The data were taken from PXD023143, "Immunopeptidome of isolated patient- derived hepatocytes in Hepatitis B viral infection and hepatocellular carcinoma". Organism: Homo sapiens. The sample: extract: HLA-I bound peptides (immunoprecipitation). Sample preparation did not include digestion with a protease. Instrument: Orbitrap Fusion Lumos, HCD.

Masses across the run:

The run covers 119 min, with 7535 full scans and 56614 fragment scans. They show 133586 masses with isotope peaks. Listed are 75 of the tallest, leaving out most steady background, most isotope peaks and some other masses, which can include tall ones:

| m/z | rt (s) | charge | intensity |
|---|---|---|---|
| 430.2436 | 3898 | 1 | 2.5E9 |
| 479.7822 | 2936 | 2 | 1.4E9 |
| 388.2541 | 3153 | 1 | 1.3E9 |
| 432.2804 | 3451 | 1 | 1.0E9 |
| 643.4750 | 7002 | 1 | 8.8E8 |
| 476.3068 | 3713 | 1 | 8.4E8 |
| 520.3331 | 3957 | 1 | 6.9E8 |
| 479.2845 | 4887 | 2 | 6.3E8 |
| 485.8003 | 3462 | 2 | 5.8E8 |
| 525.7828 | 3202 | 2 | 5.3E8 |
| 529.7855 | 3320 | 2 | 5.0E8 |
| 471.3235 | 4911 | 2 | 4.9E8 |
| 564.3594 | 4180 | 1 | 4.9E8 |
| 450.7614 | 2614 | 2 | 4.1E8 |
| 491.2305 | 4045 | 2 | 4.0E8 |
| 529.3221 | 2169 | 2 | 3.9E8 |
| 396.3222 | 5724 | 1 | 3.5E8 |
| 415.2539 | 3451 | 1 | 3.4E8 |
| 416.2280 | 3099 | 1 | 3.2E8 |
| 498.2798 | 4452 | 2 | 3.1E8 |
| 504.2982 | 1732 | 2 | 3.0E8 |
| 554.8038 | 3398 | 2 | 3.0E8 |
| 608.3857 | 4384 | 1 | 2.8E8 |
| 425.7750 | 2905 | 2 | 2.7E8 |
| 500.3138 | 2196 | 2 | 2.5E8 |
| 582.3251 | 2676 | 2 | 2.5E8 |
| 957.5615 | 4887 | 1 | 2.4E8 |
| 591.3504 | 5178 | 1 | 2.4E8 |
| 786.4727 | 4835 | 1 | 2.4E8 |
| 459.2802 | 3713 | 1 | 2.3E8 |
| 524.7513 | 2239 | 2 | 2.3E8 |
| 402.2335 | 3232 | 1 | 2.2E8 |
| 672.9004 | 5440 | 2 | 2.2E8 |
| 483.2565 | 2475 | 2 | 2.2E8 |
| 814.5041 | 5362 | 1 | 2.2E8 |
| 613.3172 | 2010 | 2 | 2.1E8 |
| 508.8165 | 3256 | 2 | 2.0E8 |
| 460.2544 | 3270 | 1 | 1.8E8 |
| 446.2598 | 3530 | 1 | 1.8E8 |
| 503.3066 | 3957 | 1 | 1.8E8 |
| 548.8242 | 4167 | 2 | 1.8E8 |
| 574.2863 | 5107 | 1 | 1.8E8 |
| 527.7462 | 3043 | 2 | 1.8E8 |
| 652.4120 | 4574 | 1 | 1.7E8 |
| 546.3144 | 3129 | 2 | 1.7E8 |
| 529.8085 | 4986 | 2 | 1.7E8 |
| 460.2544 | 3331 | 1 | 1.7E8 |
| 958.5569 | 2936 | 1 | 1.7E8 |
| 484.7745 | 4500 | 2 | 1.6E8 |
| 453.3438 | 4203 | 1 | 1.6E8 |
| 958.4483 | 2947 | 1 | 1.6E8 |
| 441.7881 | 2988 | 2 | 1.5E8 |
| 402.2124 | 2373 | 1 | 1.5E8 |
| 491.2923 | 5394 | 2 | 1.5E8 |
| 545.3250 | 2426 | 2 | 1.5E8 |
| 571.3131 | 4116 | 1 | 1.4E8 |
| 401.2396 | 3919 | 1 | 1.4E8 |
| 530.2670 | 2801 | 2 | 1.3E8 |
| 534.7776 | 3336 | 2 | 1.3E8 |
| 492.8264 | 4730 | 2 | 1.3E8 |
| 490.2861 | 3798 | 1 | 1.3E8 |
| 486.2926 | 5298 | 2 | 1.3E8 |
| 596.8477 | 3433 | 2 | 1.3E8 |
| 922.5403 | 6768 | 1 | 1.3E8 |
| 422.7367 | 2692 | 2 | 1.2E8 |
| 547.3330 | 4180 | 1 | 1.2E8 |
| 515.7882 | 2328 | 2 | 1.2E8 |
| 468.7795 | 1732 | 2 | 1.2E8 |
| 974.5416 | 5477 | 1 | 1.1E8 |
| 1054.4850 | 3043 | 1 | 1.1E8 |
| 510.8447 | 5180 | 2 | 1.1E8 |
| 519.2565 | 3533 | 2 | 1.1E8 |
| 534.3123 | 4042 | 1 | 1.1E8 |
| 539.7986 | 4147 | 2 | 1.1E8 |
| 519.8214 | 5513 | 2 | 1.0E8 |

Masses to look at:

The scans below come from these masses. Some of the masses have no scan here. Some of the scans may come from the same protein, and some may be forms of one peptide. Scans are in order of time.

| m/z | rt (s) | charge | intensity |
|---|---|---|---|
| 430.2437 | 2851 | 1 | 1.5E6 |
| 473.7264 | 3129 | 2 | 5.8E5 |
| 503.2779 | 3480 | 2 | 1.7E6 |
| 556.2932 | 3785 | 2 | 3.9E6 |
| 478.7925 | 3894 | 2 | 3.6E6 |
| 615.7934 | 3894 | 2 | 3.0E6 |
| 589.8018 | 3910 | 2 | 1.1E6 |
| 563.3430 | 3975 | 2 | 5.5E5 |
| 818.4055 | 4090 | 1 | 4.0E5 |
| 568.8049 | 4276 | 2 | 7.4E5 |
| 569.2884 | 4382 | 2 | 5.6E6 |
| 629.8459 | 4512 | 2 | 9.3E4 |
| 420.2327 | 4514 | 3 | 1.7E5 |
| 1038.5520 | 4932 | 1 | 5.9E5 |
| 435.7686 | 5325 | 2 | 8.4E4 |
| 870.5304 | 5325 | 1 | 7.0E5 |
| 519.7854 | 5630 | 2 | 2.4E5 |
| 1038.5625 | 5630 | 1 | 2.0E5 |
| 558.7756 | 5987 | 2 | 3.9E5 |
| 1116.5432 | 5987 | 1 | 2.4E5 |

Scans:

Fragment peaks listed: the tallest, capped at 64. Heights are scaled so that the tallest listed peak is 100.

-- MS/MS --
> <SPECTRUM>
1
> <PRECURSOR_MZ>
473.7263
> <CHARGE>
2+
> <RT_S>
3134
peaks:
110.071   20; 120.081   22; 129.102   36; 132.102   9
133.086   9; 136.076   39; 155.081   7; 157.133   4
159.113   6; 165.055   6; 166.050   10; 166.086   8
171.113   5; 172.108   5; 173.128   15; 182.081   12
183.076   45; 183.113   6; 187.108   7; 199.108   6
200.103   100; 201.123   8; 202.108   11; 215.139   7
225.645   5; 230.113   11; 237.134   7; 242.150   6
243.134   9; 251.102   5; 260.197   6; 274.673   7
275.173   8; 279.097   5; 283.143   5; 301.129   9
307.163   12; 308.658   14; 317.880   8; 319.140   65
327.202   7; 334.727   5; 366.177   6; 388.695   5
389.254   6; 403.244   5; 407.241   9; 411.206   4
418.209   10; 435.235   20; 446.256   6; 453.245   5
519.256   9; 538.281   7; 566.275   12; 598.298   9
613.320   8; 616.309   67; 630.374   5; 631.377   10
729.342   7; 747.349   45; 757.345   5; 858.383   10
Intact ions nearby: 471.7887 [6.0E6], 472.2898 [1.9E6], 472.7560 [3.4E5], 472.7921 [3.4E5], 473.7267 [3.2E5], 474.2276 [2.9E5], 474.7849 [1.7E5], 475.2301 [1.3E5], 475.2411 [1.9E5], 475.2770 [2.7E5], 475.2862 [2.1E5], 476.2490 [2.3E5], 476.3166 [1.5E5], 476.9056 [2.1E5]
Annotation:
182.081 y1 +Y
319.140 y2 +H
418.209 y3 +V
519.256 y4 +T
616.309 y5 +P
308.658 y5++
747.349 y6 +M
200.103 b2 +AQ
301.129 y2-H2O
598.298 y5-H2O
729.342 y6-H2O
858.383 y7-NH3
183.076 b2-NH3
172.108 a2
171.113 int(PT-CO)
173.128 int(TV-CO)
183.113 int(TV-H2O)
199.108 int(PT)
201.123 int(TV)
237.134 int(VH)
435.235 int(PTVH)
110.071 imm(H)
136.076 imm(Y)
Top hit: AQMPTVHY
ID confidence: very strong

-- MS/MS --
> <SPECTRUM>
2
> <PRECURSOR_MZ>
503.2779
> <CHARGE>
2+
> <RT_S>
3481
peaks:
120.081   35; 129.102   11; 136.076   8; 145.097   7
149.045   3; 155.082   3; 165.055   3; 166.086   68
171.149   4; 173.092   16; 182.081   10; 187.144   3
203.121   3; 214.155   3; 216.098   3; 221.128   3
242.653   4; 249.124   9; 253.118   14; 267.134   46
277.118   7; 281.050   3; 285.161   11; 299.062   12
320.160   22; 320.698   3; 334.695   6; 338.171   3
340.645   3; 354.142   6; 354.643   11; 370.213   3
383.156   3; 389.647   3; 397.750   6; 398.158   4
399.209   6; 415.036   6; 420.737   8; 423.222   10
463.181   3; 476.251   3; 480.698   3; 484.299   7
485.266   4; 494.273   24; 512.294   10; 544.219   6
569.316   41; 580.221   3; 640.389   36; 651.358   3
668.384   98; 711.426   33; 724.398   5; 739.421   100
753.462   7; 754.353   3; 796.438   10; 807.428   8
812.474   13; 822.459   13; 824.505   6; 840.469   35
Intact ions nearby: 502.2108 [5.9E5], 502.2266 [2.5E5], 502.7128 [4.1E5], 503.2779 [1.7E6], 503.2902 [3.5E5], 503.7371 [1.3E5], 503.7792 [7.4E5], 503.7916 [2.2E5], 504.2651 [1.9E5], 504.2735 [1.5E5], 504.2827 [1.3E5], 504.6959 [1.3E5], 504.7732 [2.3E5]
Annotation:
166.086 y1 +F
267.134 y2 +T
338.171 y3 +A
399.209 b3 +RQN
512.294 b4 +I
569.316 b5 +G
668.384 b6 +V
334.695 b6++
739.421 b7 +A
370.213 b7++
840.469 b8 +T
420.737 b8++
249.124 y2-H2O
320.160 y3-H2O
476.251 y5-H2O
651.358 b6-NH3
822.459 b8-H2O
484.299 a4
640.389 a6
711.426 a7
812.474 a8
494.273 prec-H2O++
145.097 int(AT-CO)
155.082 int(AT-H2O)
173.092 int(AT)
120.081 imm(F)
Top hit: RQNIGVATF
ID confidence: very strong

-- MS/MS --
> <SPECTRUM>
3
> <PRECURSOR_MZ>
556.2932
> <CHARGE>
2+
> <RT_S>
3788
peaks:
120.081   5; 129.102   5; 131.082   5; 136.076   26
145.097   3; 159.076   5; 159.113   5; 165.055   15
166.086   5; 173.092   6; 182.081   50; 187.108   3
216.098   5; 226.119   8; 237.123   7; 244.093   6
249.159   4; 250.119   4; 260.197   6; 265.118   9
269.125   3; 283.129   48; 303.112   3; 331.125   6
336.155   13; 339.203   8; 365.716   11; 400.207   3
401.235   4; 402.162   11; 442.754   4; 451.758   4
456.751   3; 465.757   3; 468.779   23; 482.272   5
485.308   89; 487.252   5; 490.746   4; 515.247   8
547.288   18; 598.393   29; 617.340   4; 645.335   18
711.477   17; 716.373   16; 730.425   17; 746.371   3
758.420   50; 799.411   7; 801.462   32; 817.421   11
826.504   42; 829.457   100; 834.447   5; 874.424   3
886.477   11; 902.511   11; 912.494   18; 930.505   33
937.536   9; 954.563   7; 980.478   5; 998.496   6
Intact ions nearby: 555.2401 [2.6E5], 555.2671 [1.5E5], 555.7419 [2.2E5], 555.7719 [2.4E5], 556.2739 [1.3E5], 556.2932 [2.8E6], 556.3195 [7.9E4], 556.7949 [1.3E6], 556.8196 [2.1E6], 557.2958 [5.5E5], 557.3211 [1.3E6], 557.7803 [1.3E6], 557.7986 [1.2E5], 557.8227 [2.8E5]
Annotation:
182.081 y1 +Y
283.129 y2 +T
998.496 y8
482.272 b4
645.335 b5 +Y
758.420 b6 +L
829.457 b7 +A
930.505 b8 +T
465.757 b8++
265.118 y2-H2O
336.155 y3-H2O
980.478 y8-H2O
490.746 y8-H2O++
912.494 b8-H2O
456.751 b8-H2O++
617.340 a5
730.425 a6
801.462 a7
902.511 a8
547.288 prec-H2O++
145.097 int(AT-CO)
173.092 int(AT)
716.373 int(PRDYLA)
136.076 imm(Y)
Top hit: LPRDYLATY
ID confidence: very strong
Likely interfering peptide: ASQDIIPQLK (2+, m/z 556.82): b2 159.076, y2 260.197, b4 402.162, y4 485.308, b5 515.247, y5 598.393, y6 711.477, y7 826.504, y8 954.563

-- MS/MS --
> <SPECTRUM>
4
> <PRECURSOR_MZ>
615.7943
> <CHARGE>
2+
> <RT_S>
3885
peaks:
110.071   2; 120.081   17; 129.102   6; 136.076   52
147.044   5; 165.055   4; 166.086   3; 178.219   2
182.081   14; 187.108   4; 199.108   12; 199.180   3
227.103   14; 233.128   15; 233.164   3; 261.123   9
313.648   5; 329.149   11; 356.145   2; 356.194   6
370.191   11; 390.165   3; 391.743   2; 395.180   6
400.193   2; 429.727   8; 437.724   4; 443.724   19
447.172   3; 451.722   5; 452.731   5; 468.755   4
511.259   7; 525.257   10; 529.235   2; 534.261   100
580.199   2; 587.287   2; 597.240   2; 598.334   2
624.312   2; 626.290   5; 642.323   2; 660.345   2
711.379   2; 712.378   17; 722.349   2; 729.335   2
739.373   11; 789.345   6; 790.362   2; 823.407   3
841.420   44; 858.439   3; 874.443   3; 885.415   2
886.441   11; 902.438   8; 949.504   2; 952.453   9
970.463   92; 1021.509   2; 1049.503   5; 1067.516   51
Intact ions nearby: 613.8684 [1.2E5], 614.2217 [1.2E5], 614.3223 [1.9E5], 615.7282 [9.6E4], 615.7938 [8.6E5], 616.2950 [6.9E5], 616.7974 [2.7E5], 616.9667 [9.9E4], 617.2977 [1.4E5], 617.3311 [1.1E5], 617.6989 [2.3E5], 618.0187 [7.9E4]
Annotation:
182.081 y1 +Y
329.149 y2 +F
598.334 y4 +RI
712.378 y5 +N
841.420 y6 +E
970.463 y7 +E
1067.516 y8 +P
534.261 y8++
261.123 b2 +YP
390.165 b3 +E
789.345 b6 +ENR
395.180 b6++
902.438 b7 +I
451.722 b7++
1049.503 b8 +F
525.257 b8++
823.407 y6-H2O
952.453 y7-H2O
885.415 b7-NH3
233.128 a2
874.443 a7
1021.509 a8
199.108 int(PE-CO)
227.103 int(PE)
356.145 int(PEE)
400.193 int(ENR)
529.235 int(EENR)
626.290 int(PEENR)
739.373 int(PEENRI)
120.081 imm(F)
136.076 imm(Y)
Top hit: YPEENRIFY
ID confidence: very strong

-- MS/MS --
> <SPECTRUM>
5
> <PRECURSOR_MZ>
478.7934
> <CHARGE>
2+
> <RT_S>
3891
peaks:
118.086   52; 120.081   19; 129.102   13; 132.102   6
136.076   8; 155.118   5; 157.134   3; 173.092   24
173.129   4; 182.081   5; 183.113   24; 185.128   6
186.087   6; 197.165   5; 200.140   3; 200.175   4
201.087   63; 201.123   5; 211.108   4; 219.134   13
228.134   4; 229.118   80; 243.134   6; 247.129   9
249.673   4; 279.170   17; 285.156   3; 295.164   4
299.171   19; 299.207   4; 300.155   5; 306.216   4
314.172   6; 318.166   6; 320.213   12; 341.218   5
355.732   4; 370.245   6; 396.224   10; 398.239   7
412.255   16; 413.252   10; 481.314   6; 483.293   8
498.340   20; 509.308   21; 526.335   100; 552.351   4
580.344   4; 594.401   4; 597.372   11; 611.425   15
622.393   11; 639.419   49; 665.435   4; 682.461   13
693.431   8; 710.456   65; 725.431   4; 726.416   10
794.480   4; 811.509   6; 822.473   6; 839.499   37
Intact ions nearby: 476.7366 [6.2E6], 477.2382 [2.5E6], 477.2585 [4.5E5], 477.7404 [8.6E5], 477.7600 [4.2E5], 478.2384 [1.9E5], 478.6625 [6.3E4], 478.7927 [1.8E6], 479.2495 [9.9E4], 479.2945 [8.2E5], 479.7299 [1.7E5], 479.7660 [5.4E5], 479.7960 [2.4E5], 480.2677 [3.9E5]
Annotation:
118.086 y1 +V
247.129 y2 +E
318.166 y3 +A
299.207 b3 +KVA
413.252 b4 +N
526.335 b5 +I
639.419 b6 +I
320.213 b6++
710.456 b7 +A
355.732 b7++
839.499 b8 +E
229.118 y2-H2O
300.155 y3-H2O
396.224 b4-NH3
509.308 b5-NH3
622.393 b6-NH3
693.431 b7-NH3
822.473 b8-NH3
200.175 a2
498.340 a5
611.425 a6
682.461 a7
811.509 a8
157.134 int(IA-CO)
173.092 int(AE-CO)
185.128 int(IA)
186.087 int(AN)
200.140 int(NI-CO)
201.087 int(AE)
228.134 int(NI)
285.156 int(VAN)
299.171 int(ANI)
314.172 int(IAE)
341.218 int(NII)
398.239 int(VANI)
412.255 int(ANII)
Top hit: KVANIIAEV
ID confidence: very strong

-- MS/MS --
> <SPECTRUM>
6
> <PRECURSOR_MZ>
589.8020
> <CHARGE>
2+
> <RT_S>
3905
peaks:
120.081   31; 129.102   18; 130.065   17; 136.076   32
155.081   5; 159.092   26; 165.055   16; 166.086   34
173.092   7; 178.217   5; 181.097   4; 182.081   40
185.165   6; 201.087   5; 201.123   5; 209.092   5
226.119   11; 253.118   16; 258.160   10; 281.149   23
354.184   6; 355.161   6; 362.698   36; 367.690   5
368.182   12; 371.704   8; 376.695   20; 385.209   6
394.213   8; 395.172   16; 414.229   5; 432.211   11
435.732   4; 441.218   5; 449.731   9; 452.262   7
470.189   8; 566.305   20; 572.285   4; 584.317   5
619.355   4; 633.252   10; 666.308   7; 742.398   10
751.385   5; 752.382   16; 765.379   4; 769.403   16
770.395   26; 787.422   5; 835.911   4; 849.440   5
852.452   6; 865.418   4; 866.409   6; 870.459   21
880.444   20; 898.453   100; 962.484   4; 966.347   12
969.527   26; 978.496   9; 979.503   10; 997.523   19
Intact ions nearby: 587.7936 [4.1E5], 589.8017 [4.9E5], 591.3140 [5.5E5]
Annotation:
182.081 y1 +Y
281.149 y2 +V
201.087 b2 +EA
584.317 b5 +LRN
770.395 b6 +W
898.453 b7 +Q
449.731 b7++
997.523 b8 +V
452.262 b4-H2O
566.305 b5-H2O
752.382 b6-H2O
376.695 b6-H2O++
880.444 b7-H2O
441.218 b7-NH3++
979.503 b8-H2O
173.092 a2
742.398 a6
870.459 a7
969.527 a8
136.076 imm(Y)
159.092 imm(W)
Top hit: EALRNWQVY
ID confidence: very strong

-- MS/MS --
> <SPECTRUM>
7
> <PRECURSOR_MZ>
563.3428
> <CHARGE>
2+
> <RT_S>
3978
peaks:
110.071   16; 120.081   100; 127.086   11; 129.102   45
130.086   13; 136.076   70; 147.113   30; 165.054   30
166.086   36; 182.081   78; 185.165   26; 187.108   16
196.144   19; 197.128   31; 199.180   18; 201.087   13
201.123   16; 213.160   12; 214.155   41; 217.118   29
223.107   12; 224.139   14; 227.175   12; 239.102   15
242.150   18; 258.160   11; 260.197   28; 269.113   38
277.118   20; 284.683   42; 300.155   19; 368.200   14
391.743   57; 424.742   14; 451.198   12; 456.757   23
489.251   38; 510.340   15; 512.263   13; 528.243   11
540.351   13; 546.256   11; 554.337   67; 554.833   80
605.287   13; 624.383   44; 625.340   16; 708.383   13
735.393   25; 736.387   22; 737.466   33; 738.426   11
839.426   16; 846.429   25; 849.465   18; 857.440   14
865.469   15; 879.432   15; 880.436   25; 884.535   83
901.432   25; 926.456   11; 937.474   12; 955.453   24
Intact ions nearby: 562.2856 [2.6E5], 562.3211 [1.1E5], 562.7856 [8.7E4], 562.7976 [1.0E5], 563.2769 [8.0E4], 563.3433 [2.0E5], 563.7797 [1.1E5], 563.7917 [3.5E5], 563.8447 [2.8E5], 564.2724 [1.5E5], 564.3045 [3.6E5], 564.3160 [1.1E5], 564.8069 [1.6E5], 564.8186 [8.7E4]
Annotation:
147.113 y1 +K
260.197 y2 +L
510.340 y4 +HI
624.383 y5 +N
737.466 y6 +I
884.535 y7 +F
242.150 b2 +QL
129.102 y1-H2O
130.086 y1-NH3
224.139 b2-H2O
735.393 b6-H2O
368.200 b6-H2O++
849.465 b7-NH3
424.742 b7-H2O++
214.155 a2
554.337 prec-H2O++
554.833 prec-NH3++
512.263 int(FINH)
110.071 imm(H)
120.081 imm(F)
Top hit: QLFINHILK
ID confidence: very strong

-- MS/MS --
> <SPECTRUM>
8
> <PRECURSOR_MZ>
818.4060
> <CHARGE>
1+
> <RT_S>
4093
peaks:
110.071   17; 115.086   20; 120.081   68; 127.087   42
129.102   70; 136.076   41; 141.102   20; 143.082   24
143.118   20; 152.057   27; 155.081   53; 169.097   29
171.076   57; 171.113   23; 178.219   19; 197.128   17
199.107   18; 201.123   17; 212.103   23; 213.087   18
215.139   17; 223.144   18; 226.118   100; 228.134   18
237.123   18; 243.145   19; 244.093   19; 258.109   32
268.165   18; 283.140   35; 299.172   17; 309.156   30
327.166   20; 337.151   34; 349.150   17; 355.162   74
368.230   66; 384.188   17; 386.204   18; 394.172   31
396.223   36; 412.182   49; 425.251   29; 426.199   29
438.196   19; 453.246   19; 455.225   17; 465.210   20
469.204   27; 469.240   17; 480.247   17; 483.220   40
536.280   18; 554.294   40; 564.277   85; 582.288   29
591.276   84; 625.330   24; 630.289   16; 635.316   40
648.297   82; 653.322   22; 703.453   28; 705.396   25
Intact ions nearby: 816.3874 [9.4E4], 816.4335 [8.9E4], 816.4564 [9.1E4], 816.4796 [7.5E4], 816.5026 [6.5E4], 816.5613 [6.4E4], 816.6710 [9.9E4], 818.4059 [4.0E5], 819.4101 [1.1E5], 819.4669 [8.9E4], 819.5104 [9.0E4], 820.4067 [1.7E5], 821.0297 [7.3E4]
Annotation:
237.123 y2 +AF
591.276 y6
648.297 y7 +G
171.113 b2 +GL
228.134 b3 +G
396.223 b5 +PA
453.246 b6 +G
582.288 b7 +E
653.322 b8 +A
630.289 y7-H2O
564.277 b7-H2O
635.316 b8-H2O
143.118 a2
368.230 a5
425.251 a6
554.294 a7
625.330 a8
226.118 int(GPA)
258.109 int(AGE)
268.165 int(LGP)
283.140 int(GPAG)
355.162 int(PAGE)
426.199 int(PAGEA)
120.081 imm(F)
Top hit: GLGPAGEAF
ID confidence: very strong

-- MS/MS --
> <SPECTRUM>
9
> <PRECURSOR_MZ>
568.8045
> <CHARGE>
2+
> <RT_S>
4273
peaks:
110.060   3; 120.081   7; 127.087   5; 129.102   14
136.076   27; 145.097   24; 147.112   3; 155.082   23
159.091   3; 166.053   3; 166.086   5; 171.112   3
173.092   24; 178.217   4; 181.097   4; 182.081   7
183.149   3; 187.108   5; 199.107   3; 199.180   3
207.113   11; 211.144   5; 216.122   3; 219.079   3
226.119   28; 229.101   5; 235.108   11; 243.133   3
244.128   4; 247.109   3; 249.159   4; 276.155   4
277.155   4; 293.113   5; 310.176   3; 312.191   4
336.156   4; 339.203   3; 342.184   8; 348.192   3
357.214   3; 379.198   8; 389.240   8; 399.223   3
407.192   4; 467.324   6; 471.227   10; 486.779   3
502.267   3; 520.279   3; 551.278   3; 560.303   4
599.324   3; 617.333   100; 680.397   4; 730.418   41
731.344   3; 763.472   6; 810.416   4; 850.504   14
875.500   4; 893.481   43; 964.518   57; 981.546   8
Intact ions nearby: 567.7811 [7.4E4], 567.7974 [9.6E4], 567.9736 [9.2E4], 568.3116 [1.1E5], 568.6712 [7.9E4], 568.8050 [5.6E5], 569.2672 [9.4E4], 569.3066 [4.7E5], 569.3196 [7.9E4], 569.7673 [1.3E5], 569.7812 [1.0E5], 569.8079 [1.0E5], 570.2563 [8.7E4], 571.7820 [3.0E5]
Annotation:
147.112 y1 +K
276.155 y2 +E
389.240 y3 +L
730.418 y6 +LPM
893.481 y7 +Y
964.518 y8 +A
173.092 b2 +AT
244.128 b3 +A
407.192 b4 +Y
520.279 b5 +L
617.333 b6 +P
129.102 y1-H2O
155.082 b2-H2O
226.119 b3-H2O
502.267 b5-H2O
599.324 b6-H2O
145.097 a2
379.198 a4
183.149 int(LP-CO)
207.113 int(AY-CO)
211.144 int(LP)
229.101 int(PM)
235.108 int(AY)
243.133 int(LE)
249.159 int(YL-CO)
277.155 int(YL)
336.156 int(TAY)
342.184 int(LPM)
348.192 int(AYL)
471.227 int(PMLE)
136.076 imm(Y)
Top hit: ATAYLPMLEK
ID confidence: very strong

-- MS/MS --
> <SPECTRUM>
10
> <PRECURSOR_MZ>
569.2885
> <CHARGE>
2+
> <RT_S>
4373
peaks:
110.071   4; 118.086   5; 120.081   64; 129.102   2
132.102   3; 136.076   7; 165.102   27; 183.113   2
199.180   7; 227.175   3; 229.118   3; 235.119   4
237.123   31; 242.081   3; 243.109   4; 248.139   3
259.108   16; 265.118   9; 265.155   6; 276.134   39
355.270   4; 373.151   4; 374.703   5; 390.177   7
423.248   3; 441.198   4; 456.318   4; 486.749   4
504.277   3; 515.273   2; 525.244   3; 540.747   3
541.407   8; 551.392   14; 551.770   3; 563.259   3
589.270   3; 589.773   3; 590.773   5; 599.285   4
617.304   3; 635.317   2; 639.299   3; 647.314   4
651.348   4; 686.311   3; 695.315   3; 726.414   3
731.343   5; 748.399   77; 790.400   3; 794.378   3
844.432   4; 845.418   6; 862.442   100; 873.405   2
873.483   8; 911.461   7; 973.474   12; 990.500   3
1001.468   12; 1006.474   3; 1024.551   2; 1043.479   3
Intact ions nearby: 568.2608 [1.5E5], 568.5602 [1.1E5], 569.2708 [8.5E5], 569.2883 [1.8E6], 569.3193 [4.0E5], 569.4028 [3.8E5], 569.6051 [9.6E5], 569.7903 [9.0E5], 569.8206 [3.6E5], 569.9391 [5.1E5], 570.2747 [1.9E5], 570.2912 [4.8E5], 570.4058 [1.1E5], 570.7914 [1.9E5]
Annotation:
132.102 y1 +L
504.277 y4 +RSE
651.348 y5 +F
748.399 y6 +P
374.703 y6++
862.442 y7 +N
990.500 y8 +Q
276.134 b2 +FQ
390.177 b3 +N
790.400 b6 +PFR
1006.474 b8 +SE
844.432 y7-H2O
845.418 y7-NH3
973.474 y8-NH3
486.749 y8-H2O++
259.108 b2-NH3
373.151 b3-NH3
248.139 a2
243.109 int(QN)
515.273 int(NPFR)
617.304 int(PFRSE)
120.081 imm(F)
Top hit: FQNPFRSEL
ID confidence: very strong

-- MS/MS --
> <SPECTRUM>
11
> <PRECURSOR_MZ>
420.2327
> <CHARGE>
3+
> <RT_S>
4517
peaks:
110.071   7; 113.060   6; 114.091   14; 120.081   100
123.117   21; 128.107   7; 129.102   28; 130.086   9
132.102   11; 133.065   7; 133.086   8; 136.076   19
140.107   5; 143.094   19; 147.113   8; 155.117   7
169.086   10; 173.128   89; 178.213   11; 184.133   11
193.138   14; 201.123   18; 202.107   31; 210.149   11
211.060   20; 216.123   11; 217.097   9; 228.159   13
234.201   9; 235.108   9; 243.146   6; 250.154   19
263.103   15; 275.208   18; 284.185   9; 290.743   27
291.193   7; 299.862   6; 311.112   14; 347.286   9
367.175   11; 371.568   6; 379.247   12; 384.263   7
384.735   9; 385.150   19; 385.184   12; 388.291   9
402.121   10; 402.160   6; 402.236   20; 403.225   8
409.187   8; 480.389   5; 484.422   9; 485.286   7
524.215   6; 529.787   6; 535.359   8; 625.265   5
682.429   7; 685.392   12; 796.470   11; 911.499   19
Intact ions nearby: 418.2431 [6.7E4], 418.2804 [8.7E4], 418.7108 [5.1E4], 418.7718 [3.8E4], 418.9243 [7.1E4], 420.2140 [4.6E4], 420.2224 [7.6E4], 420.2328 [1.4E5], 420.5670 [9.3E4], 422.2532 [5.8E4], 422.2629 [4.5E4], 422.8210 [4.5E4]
Annotation:
147.113 y1 +K
275.208 y2 +K
388.291 y3 +I
535.359 y4 +F
682.429 y5 +F
796.470 y6 +N
911.499 y7 +D
529.787 y8++ +F
201.123 b2 +TV
129.102 y1-H2O
130.086 y1-NH3
173.128 a2
409.187 int(NFF)
524.215 int(FDNF)
120.081 imm(F)
Top hit: TVFDNFFIKK
ID confidence: very strong

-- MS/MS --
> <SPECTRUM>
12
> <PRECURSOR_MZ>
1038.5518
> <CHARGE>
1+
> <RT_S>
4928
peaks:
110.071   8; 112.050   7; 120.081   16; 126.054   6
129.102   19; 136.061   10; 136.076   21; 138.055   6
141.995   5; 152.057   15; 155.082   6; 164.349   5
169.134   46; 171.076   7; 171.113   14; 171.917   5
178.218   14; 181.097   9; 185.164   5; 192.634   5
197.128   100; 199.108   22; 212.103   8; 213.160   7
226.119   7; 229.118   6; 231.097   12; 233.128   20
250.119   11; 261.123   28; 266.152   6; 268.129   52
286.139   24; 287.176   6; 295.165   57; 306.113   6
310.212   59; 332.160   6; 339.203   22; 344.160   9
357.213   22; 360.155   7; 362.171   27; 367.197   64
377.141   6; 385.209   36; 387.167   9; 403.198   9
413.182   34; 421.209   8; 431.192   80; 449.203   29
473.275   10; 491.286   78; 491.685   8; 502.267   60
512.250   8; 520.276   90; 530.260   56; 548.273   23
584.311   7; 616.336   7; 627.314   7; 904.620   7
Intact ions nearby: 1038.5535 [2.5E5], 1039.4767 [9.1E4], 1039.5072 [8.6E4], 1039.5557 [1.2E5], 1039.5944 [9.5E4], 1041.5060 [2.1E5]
Annotation:
295.165 y2 +LY
491.286 y4 +PV
261.123 b2 +YP
362.171 b3 +T
449.203 b4 +S
548.273 b5 +V
473.275 y4-H2O
431.192 b4-H2O
530.260 b5-H2O
627.314 b6-H2O
233.128 a2
421.209 a4
520.276 a5
268.129 int(PTS-H2O)
286.139 int(PTS)
310.212 int(PVL)
385.209 int(PTSV)
136.076 imm(Y)
Top hit: YPTSVPVLY
ID confidence: very strong

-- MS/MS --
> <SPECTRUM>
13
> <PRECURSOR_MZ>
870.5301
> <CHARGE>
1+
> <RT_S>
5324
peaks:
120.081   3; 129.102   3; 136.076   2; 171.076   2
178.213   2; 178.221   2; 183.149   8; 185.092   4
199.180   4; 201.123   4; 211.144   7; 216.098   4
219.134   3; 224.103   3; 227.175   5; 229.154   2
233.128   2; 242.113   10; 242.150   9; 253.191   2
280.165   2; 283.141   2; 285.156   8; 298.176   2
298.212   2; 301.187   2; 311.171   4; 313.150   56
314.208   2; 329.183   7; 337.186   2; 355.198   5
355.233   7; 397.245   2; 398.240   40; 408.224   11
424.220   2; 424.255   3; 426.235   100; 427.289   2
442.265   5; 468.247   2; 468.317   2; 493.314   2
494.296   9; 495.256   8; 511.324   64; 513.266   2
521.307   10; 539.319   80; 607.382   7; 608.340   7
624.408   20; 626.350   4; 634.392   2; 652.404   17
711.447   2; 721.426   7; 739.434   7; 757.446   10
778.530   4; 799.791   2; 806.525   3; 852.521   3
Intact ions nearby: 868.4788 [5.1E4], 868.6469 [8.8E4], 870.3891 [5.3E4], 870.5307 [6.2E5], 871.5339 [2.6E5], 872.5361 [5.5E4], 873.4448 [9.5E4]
Annotation:
219.134 y2 +SL
757.446 y8
211.144 b2 +LP
298.176 b3 +S
355.198 b4 +G
426.235 b5 +A
539.319 b6 +I
652.404 b7 +L
739.434 b8 +S
201.123 y2-H2O
314.208 y3-H2O
427.289 y4-H2O
337.186 b4-H2O
408.224 b5-H2O
521.307 b6-H2O
634.392 b7-H2O
721.426 b8-H2O
183.149 a2
398.240 a5
511.324 a6
624.408 a7
852.521 prec-H2O
185.092 int(PS)
199.180 int(IL-CO)
216.098 int(SGA)
224.103 int(PSG-H2O)
227.175 int(IL)
242.113 int(PSG)
242.150 int(GAI)
298.212 int(AIL)
313.150 int(PSGA)
329.183 int(SGAI)
355.233 int(GAIL)
Top hit: LPSGAILSL
ID confidence: very strong

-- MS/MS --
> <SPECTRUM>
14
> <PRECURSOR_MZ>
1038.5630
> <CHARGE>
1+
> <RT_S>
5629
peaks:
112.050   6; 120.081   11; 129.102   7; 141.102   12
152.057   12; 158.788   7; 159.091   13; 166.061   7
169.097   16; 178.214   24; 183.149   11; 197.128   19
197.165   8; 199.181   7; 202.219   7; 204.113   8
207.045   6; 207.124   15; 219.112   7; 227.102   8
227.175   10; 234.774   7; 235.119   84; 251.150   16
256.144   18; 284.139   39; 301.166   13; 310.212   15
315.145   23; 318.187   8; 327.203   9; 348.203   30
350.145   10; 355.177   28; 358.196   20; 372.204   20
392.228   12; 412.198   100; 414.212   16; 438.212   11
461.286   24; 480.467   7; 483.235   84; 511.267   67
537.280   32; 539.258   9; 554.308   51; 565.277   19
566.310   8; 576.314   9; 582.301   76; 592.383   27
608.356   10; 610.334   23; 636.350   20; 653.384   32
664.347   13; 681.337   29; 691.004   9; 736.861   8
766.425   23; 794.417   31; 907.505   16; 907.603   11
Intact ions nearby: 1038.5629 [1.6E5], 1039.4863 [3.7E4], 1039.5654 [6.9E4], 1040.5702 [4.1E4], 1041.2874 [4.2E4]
Annotation:
358.196 y3 +PEL
169.097 b2 +AP
355.177 b3 +W
483.235 b4 +Q
582.301 b5 +V
565.277 b5-NH3
664.347 b6-NH3
141.102 a2
554.308 a5
327.203 int(QVV)
412.198 int(PWQ)
414.212 int(WQV)
511.267 int(PWQV)
610.334 int(PWQVV)
159.091 imm(W)
Top hit: APWQVVPEL
ID confidence: very strong

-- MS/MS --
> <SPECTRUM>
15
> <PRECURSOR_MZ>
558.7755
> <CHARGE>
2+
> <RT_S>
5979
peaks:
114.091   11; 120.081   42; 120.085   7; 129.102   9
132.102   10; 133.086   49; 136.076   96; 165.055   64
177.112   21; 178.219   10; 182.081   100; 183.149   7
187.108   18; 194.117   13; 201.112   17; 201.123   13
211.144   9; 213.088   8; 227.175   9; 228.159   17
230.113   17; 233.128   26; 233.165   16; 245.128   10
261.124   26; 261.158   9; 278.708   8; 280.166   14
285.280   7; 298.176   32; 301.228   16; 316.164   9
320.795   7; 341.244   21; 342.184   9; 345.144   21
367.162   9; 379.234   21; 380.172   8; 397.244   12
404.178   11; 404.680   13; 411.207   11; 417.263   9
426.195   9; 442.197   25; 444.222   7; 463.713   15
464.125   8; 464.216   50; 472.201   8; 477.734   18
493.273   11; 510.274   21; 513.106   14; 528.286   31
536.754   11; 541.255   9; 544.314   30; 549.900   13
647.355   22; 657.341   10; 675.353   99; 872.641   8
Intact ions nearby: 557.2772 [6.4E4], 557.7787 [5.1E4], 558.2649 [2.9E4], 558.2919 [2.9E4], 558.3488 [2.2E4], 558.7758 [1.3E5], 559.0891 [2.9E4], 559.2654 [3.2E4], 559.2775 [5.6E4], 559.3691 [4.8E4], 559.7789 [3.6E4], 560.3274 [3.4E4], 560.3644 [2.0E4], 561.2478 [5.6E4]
Annotation:
182.081 y1 +Y
345.144 y2 +Y
442.197 y3 +P
342.184 b3 +MPL
528.286 b5 +SV
675.353 b6 +F
411.207 b4-H2O
510.274 b5-H2O
657.341 b6-H2O
647.355 a6
280.166 int(PLS-H2O)
298.176 int(PLS)
397.244 int(PLSV)
544.314 int(PLSVF)
120.081 imm(F)
136.076 imm(Y)
Top hit: MPLSVFPYY
ID confidence: very strong

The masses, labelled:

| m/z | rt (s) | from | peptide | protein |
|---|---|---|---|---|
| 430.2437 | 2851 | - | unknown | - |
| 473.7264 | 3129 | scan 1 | AQMPTVHY | ACTL6A (or a close relative) |
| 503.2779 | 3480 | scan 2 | RQNIGVATF | SMC4 |
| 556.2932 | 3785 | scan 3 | LPRDYLATY | INMT |
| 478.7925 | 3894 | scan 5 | KVANIIAEV | RAP1GDS1 |
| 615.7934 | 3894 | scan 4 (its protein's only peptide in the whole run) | YPEENRIFY | SLC14A1 (rests on one peptide) |
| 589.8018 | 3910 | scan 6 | EALRNWQVY | RHBDD2 |
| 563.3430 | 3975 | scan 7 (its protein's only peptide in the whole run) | QLFINHILK | OSBPL5 (rests on one peptide) |
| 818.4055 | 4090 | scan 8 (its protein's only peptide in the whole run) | GLGPAGEAF | SLC22A1 (rests on one peptide) |
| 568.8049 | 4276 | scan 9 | ATAYLPMLEK | BHLHE40 |
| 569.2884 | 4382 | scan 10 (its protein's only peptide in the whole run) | FQNPFRSEL | XRCC1 (rests on one peptide) |
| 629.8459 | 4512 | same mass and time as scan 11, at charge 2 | TVFDNFFIKK | SPRTN |
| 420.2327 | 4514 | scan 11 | TVFDNFFIKK | SPRTN |
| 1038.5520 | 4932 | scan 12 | YPTSVPVLY | BHLHE40 |
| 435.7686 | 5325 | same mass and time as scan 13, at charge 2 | LPSGAILSL | EMC1 |
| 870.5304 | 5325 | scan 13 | LPSGAILSL | EMC1 |
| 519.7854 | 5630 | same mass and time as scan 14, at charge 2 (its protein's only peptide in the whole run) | APWQVVPEL | TMC8 (rests on one peptide) |
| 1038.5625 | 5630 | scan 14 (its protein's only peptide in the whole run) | APWQVVPEL | TMC8 (rests on one peptide) |
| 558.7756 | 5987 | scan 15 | MPLSVFPYY | PARP14 |
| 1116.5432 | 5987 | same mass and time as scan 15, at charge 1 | MPLSVFPYY | PARP14 |

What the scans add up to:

- Scans 9 and 12: 2 peptides of Class E basic helix-loop-helix protein 40 (BHLHE40, O14503). These scans cover residues 332-341 and 344-352 of its 412 residues.